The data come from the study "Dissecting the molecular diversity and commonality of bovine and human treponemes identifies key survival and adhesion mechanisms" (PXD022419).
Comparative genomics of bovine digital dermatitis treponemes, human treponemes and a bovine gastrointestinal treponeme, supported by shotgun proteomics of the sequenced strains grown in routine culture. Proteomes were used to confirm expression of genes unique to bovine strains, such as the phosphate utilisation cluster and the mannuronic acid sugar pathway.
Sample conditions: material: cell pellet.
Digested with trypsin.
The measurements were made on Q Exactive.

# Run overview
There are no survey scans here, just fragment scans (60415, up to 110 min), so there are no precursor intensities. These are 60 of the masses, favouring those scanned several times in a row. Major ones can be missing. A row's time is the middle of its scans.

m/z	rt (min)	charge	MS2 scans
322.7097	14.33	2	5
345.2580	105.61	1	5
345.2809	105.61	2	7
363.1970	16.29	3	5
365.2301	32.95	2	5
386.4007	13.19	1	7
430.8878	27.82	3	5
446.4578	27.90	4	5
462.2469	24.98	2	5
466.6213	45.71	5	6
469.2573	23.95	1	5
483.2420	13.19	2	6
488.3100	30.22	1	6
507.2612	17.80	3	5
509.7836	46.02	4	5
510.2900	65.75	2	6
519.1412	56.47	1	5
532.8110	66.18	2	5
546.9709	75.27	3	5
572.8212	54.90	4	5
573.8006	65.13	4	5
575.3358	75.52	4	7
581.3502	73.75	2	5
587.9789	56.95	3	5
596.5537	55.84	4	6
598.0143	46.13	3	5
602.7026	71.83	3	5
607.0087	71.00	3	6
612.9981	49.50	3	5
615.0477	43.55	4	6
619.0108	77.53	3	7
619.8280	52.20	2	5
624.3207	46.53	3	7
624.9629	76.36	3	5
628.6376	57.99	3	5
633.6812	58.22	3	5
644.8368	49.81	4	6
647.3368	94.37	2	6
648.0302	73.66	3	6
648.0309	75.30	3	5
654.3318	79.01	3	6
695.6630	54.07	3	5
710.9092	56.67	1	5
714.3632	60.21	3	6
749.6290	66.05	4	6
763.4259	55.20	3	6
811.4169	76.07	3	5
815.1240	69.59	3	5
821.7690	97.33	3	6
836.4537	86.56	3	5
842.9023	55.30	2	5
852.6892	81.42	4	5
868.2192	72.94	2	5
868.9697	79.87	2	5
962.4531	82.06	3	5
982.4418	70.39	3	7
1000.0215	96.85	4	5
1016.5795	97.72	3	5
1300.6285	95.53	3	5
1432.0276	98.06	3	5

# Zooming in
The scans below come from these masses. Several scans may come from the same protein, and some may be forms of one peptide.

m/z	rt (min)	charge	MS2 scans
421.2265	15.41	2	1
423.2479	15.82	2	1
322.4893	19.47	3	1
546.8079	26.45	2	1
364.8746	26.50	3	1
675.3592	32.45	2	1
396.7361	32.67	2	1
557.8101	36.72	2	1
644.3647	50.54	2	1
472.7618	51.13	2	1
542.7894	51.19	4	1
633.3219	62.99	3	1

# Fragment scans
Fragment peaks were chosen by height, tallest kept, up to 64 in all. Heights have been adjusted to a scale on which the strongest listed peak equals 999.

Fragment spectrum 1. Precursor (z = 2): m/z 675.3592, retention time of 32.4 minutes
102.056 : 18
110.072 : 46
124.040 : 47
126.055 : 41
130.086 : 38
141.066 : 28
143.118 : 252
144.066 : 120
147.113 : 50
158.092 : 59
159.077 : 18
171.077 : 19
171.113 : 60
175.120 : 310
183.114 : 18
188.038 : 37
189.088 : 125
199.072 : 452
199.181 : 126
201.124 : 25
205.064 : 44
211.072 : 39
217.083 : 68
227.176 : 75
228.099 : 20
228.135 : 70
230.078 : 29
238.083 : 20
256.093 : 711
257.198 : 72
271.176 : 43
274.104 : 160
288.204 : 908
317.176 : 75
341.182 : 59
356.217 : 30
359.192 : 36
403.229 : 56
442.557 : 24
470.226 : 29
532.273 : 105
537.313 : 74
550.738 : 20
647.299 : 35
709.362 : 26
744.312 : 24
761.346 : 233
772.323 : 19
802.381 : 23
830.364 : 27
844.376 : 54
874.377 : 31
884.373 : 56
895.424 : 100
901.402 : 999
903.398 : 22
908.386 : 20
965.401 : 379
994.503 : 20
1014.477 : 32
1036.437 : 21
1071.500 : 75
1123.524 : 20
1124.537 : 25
Suggested sequence: ILEVGEGDAYKR
Assignment confidence: strong
Source protein: Imidazolonepropionase (hutI, A0A0B7H2H9, Treponema phagedenis)
Peak assignments:
mz,ion
175.120,y1
537.313,y4
709.362,y6
895.424,y8
994.503,y9
1123.524,y10
227.176,b2
356.217,b3
158.092,y1-NH3
199.181,a2
102.056,immonium E
1124.537,y10 isotope
Likely co-fragmented peptide: DTGIGM[+15.9949]NDEDIR (2+), giving b2 217.083, b3 274.104, y2 288.204, y3 403.229, y4 532.273, y5 647.299, y6 761.346, y8 965.401

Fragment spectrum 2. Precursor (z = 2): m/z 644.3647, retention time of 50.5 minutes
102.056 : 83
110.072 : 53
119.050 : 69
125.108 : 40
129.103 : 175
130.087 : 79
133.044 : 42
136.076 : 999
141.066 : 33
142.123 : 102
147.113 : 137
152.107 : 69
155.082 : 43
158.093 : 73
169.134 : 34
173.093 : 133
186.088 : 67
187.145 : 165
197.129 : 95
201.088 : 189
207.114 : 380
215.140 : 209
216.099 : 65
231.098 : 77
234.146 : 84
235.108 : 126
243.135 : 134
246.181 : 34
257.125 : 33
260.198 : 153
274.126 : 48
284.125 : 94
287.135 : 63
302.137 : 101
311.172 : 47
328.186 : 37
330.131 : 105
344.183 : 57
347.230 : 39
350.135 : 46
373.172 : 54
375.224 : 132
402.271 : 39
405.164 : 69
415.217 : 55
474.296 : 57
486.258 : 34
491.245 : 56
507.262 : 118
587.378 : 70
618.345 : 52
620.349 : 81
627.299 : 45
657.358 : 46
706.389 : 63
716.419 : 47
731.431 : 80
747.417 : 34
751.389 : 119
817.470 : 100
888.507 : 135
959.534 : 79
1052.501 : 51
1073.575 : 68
Suggested sequence: LTNAATELVDLK
Assignment confidence: very strong
Source protein: Imidazolonepropionase (hutI, A0A0B7H2H9, Treponema phagedenis)
Peak assignments:
mz,ion
147.113,y1
260.198,y2
375.224,y3
474.296,y4
587.378,y5
716.419,y6
817.470,y7
888.507,y8
959.534,y9
1073.575,y10
215.140,b2
129.103,y1-H2O
130.087,y1-NH3
197.129,b2-H2O
311.172,b3-H2O
187.145,a2
257.125,internal NAA
284.125,internal ATE-H2O
287.135,internal TNA
302.137,internal ATE
328.186,internal LVD
344.183,internal TEL
373.172,internal AATE
415.217,internal ATEL
102.056,immonium E
Likely co-fragmented peptide: YADSVMLC[+57.0215]LSK (2+), giving y2 234.146, b2 235.108, y3 347.230, b3 350.135, y4 507.262, y5 620.349, y6 751.389

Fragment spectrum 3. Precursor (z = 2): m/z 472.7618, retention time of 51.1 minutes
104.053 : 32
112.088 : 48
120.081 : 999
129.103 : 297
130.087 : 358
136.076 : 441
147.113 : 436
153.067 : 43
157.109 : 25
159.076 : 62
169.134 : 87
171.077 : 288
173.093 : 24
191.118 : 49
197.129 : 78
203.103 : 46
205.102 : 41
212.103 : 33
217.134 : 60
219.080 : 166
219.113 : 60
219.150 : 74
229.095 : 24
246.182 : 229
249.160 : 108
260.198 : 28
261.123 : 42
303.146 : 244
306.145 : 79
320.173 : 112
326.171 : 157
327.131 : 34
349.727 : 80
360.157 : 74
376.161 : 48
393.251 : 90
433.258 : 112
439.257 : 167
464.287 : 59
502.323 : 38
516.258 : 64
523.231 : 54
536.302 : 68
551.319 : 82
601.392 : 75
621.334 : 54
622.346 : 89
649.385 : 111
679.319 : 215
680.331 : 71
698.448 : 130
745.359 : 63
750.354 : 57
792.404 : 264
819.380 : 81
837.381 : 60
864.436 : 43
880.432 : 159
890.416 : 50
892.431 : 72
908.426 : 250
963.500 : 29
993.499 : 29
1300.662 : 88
Suggested sequence: DMPVELIK
Assignment confidence: very strong
Source protein: Imidazolonepropionase (hutI, A0A0B7H2H9, Treponema phagedenis)
Peak assignments:
mz,ion
147.113,y1
260.198,y2
502.323,y4
601.392,y5
698.448,y6
349.727,y6++
129.103,y1-H2O
130.087,y1-NH3
219.080,a2
104.053,immonium M
Likely co-fragmented peptide: LYRPFDASAFVK (3+), giving y2 246.182, y3 393.251, b3 433.258, y4 464.287, y5 551.319, b6 792.404

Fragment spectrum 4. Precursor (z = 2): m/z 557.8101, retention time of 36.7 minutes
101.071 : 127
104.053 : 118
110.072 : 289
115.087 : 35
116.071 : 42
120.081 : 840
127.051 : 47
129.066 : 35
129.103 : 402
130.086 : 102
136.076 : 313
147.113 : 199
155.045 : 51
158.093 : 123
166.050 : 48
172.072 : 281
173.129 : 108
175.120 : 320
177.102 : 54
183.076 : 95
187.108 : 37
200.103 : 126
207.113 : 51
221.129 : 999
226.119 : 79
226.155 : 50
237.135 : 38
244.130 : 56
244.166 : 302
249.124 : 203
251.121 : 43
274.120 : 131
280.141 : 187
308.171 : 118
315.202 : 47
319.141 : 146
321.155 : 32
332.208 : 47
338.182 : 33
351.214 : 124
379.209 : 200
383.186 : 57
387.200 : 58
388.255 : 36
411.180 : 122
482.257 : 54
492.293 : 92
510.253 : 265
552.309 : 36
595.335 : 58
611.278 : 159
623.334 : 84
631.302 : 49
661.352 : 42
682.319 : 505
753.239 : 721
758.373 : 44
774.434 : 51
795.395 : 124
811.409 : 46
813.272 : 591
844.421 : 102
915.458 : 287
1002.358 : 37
Suggested sequence: TFMAAHVIPK
Assignment confidence: strong
Source protein: Imidazolonepropionase (hutI, A0A0B7H2H9, Treponema phagedenis)
Peak assignments:
mz,ion
147.113,y1
244.166,y2
249.124,b2
758.373,b7
129.103,y1-H2O
130.086,y1-NH3
226.155,y2-H2O
221.129,a2
274.120,internal MAA
280.141,internal AAH
308.171,internal AHV
379.209,internal AAHV
411.180,internal MAAH
104.053,immonium M
110.072,immonium H
120.081,immonium F

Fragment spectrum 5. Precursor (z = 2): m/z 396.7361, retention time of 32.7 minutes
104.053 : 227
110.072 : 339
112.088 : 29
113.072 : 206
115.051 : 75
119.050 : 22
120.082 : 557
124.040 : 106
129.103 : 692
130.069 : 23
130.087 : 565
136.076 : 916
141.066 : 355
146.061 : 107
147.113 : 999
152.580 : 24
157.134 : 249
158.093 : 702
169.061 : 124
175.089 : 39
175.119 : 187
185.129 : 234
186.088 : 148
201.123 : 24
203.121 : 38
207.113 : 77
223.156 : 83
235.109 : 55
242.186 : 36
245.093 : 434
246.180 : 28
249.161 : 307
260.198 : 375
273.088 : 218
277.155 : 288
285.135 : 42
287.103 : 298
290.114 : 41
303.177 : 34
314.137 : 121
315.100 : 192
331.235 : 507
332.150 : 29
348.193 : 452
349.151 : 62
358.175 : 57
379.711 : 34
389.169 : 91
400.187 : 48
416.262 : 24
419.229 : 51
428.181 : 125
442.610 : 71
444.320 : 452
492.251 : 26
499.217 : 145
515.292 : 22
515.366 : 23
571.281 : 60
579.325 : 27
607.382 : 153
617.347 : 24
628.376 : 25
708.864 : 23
Suggested sequence: NAYIAIK
Assignment confidence: strong
Source protein: Imidazolonepropionase (hutI, A0A0B7H2H9, Treponema phagedenis)
Peak assignments:
mz,ion
147.113,y1
260.198,y2
331.235,y3
444.320,y4
607.382,y5
186.088,b2
349.151,b3
129.103,y1-H2O
130.087,y1-NH3
242.186,y2-H2O
169.061,b2-NH3
158.093,a2
157.134,internal IA-CO
185.129,internal IA
207.113,internal AY-CO
235.109,internal AY
249.161,internal YI-CO
277.155,internal YI
348.193,internal AYI
419.229,internal AYIA
136.076,immonium Y

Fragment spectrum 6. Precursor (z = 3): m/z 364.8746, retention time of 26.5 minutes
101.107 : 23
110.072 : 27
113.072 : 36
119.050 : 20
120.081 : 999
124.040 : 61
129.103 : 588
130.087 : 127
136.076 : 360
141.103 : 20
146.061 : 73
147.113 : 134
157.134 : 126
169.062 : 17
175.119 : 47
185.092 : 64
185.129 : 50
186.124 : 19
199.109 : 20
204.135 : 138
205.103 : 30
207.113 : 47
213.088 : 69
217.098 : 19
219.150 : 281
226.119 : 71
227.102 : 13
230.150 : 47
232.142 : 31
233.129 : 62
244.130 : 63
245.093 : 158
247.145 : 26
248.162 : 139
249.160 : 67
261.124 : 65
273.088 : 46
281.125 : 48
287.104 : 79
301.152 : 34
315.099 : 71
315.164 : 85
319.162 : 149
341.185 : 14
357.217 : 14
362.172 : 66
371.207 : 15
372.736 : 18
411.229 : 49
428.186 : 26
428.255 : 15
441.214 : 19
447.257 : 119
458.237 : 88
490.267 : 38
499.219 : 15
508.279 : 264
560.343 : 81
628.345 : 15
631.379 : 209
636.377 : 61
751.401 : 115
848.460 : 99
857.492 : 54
Compared with scan 5, the neutral mass is about 300.14 Da heavier. Shared peaks include scan 5's y1. Shifted by that mass: that scan's y2 to 560.343 (y5 here), y3 to 631.379 (y6 here).
Suggested sequence: NAYIAIKDGK
Assignment confidence: strong
Source protein: Imidazolonepropionase (hutI, A0A0B7H2H9, Treponema phagedenis)
Peak assignments:
mz,ion
147.113,y1
204.135,y2
319.162,y3
447.257,y4
560.343,y5
631.379,y6
372.736,y7++
129.103,y1-H2O
130.087,y1-NH3
186.124,y2-H2O
301.152,y3-H2O
169.062,b2-NH3
628.345,b6-H2O
357.217,internal IKD
428.255,internal AIKD
101.107,immonium K
136.076,immonium Y
Likely co-fragmented peptide: VFPDKPYTK (3+), giving b2 247.145, y2 248.162, y3 411.229, y4 508.279, y5 636.377, y6 751.401

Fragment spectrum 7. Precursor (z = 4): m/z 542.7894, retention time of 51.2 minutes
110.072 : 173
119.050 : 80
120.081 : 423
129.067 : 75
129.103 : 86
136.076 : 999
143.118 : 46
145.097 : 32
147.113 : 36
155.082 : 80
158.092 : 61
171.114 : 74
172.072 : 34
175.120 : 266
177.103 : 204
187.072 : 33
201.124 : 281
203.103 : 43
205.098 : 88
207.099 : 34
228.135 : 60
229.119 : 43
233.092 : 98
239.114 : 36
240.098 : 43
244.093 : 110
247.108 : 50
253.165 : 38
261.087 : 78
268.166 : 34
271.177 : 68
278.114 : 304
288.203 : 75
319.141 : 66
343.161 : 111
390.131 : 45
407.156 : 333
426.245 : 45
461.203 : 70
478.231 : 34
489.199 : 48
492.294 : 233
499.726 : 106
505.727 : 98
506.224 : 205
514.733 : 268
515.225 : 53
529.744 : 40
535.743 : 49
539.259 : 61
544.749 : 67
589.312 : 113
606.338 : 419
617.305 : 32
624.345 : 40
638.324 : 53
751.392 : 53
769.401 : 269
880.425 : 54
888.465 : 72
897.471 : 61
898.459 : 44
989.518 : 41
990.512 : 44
Suggested sequence: GFVATPGLIDAHTHLVYGGSR
Assignment confidence: strong
Source protein: Imidazolonepropionase (hutI, A0A0B7H2H9, Treponema phagedenis)
Peak assignments:
mz,ion
175.120,y1
539.259,y5
638.324,y6
888.465,y8
989.518,y9
897.471,y17++
205.098,b2
158.092,y1-NH3
177.103,a2
268.166,internal PGL
278.114,internal YGG
110.072,immonium H
120.081,immonium F
136.076,immonium Y

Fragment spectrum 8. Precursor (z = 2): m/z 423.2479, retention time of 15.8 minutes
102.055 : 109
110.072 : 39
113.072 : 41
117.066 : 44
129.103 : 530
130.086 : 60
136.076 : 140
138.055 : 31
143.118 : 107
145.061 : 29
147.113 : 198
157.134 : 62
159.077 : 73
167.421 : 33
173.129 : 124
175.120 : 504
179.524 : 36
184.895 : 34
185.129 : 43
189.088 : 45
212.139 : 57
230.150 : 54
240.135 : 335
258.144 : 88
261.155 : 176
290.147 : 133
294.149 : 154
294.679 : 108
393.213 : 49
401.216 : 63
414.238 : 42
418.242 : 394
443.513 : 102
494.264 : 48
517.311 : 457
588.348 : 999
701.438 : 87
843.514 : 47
Suggested sequence: GSLAVKDR
Assignment confidence: very strong
Source protein: Imidazolonepropionase (hutI, A0A0B7H2H9, Treponema phagedenis)
Peak assignments:
mz,ion
175.120,y1
290.147,y2
418.242,y3
517.311,y4
588.348,y5
294.679,y5++
701.438,y6
145.061,b2
258.144,b3
401.216,y3-NH3
240.135,b3-H2O
117.066,a2
230.150,a3
414.238,parent-H2O++
157.134,internal LA-CO
185.129,internal LA

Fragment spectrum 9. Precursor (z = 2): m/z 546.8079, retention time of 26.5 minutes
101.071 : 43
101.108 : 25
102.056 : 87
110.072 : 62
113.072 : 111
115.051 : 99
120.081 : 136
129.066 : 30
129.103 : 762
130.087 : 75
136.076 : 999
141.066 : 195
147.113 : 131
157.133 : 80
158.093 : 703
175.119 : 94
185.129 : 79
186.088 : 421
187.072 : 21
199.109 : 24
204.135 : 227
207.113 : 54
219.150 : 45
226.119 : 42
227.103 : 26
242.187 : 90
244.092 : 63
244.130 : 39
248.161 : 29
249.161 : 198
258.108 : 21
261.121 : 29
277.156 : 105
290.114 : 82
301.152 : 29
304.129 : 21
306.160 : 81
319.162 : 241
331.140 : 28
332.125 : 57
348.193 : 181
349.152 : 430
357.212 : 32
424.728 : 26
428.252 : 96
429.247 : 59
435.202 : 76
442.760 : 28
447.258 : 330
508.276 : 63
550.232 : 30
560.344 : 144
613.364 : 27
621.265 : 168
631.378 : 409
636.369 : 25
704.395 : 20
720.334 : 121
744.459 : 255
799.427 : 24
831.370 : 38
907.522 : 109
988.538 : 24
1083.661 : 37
The same neutral mass as scan 6, in a different charge state and at about the same time. The peaks in common include that scan's y1, y2, y3, y4, y5 and y6.
Suggested sequence: NAYIAIKDGK
Assignment confidence: strong
Source protein: Imidazolonepropionase (hutI, A0A0B7H2H9, Treponema phagedenis)
Peak assignments:
mz,ion
147.113,y1
204.135,y2
319.162,y3
447.258,y4
560.344,y5
631.378,y6
744.459,y7
907.522,y8
186.088,b2
349.152,b3
129.103,y1-H2O
130.087,y1-NH3
301.152,y3-H2O
429.247,y4-H2O
613.364,y6-H2O
331.140,b3-H2O
332.125,b3-NH3
158.093,a2
157.133,internal IA-CO
185.129,internal IA
242.187,internal IK
244.130,internal KD
249.161,internal YI-CO
277.156,internal YI
348.193,internal AYI
357.212,internal IKD
428.252,internal AIKD
101.108,immonium K
136.076,immonium Y
Likely co-fragmented peptide: GGEQVADEMR (2+), giving b2 115.051, y1 175.119, b3 244.092, y2 306.160, y3 435.202, y4 550.232, y5 621.265, y6 720.334

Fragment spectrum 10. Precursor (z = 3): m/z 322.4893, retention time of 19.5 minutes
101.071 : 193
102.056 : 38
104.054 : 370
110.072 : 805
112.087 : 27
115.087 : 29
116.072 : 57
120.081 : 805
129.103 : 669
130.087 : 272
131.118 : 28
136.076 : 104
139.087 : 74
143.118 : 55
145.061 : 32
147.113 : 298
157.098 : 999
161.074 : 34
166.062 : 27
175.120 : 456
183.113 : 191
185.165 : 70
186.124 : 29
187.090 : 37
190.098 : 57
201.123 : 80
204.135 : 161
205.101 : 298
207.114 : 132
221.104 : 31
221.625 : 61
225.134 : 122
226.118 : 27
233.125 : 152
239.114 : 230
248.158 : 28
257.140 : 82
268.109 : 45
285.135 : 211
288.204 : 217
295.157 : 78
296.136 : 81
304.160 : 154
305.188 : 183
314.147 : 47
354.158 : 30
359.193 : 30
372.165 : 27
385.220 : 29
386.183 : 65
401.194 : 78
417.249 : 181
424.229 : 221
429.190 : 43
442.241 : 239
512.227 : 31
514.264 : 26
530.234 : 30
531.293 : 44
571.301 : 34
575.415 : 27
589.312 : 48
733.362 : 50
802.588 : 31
Suggested sequence: TMGSFHTGK
Assignment confidence: very strong
Source protein: Imidazolonepropionase (hutI, A0A0B7H2H9, Treponema phagedenis)
Peak assignments:
mz,ion
147.113,y1
204.135,y2
305.188,y3
442.241,y4
221.625,y4++
589.312,y5
295.157,y5++
226.118,y6+++
733.362,y7
129.103,y1-H2O
130.087,y1-NH3
186.124,y2-H2O
424.229,y4-H2O
571.301,y5-H2O
205.101,a2
145.061,internal GS
221.104,internal HT-H2O
239.114,internal HT
257.140,internal FH-CO
285.135,internal FH
296.136,internal HTG
386.183,internal FHT
429.190,internal GSFH
104.054,immonium M
110.072,immonium H
120.081,immonium F

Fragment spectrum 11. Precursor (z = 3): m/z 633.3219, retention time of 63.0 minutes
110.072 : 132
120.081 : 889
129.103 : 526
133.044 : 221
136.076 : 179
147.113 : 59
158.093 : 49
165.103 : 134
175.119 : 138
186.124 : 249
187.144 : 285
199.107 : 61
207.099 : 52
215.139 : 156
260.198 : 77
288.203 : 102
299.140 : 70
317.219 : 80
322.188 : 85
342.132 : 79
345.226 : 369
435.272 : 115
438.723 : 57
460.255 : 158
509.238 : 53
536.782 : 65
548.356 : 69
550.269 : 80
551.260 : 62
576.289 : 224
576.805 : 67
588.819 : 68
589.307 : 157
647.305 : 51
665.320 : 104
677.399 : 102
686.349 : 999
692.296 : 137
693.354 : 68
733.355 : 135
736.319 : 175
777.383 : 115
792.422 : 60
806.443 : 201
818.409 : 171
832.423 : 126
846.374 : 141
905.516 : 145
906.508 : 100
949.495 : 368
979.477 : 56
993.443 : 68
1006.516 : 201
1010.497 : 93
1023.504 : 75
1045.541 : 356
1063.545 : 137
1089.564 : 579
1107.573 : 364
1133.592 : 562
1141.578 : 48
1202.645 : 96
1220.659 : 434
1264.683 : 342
Suggested sequence: ILAHLEEVFC[+57.0215]PEDLGR
Assignment confidence: very strong
Source protein: Imidazolonepropionase (hutI, A0A0B7H2H9, Treponema phagedenis)
Peak assignments:
mz,ion
175.119,y1
345.226,y3
460.255,y4
686.349,y6
846.374,y7
993.443,y8
435.272,b4
548.356,b5
677.399,b6
806.443,b7
905.516,b8
158.093,y1-NH3
322.188,internal LAH
342.132,internal PED
509.238,internal HLEE
110.072,immonium H
120.081,immonium F
133.044,immonium C(cam)

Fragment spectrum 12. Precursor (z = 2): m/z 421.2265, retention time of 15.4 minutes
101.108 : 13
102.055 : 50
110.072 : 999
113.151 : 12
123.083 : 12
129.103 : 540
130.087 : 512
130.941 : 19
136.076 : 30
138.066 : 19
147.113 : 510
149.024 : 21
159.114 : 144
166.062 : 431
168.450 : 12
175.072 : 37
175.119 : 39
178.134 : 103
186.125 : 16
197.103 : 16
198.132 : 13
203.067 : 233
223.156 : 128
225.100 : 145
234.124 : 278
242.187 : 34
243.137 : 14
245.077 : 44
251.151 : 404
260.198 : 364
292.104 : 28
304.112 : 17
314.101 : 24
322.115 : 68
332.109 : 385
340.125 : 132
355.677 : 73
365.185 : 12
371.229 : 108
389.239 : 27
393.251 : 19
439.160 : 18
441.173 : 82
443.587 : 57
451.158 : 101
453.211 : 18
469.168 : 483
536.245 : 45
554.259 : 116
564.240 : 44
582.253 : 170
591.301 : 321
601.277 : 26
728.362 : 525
Suggested sequence: IHSDEIK
Assignment confidence: very strong
Source protein: Imidazolonepropionase (hutI, A0A0B7H2H9, Treponema phagedenis)
Peak assignments:
mz,ion
147.113,y1
260.198,y2
389.239,y3
591.301,y5
728.362,y6
251.151,b2
453.211,b4
582.253,b5
129.103,y1-H2O
130.087,y1-NH3
242.187,y2-H2O
371.229,y3-H2O
355.677,y6-H2O++
564.240,b5-H2O
223.156,a2
554.259,a5
175.072,internal SD-CO
197.103,internal HS-CO
203.067,internal SD
225.100,internal HS
243.137,internal EI
245.077,internal DE
314.101,internal SDE-H2O
322.115,internal HSD-H2O
332.109,internal SDE
340.125,internal HSD
469.168,internal HSDE
101.108,immonium K
102.055,immonium E
110.072,immonium H

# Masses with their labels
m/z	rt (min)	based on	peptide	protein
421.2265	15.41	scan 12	IHSDEIK	hutI
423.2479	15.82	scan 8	GSLAVKDR	hutI
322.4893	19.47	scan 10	TMGSFHTGK	hutI
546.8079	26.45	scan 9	NAYIAIKDGK	hutI
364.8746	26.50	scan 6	NAYIAIKDGK	hutI
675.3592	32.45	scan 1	ILEVGEGDAYKR	hutI
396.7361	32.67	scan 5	NAYIAIK	hutI
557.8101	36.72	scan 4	TFMAAHVIPK	hutI
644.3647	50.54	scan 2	LTNAATELVDLK	hutI
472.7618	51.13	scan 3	DMPVELIK	hutI
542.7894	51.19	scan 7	GFVATPGLIDAHTHLVYGGSR	hutI
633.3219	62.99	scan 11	ILAHLEEVFC[+57.0215]PEDLGR	hutI

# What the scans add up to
- Scans 1, 2, 3, 4, 5, 6, 7, 8, 9, 10, 11 and 12: 11 peptides of Imidazolonepropionase (hutI, A0A0B7H2H9, Treponema phagedenis). These scans cover residues 6-21, 36-90, 173-190, 249-255, 371-379 and 410-417 of its 420 residues.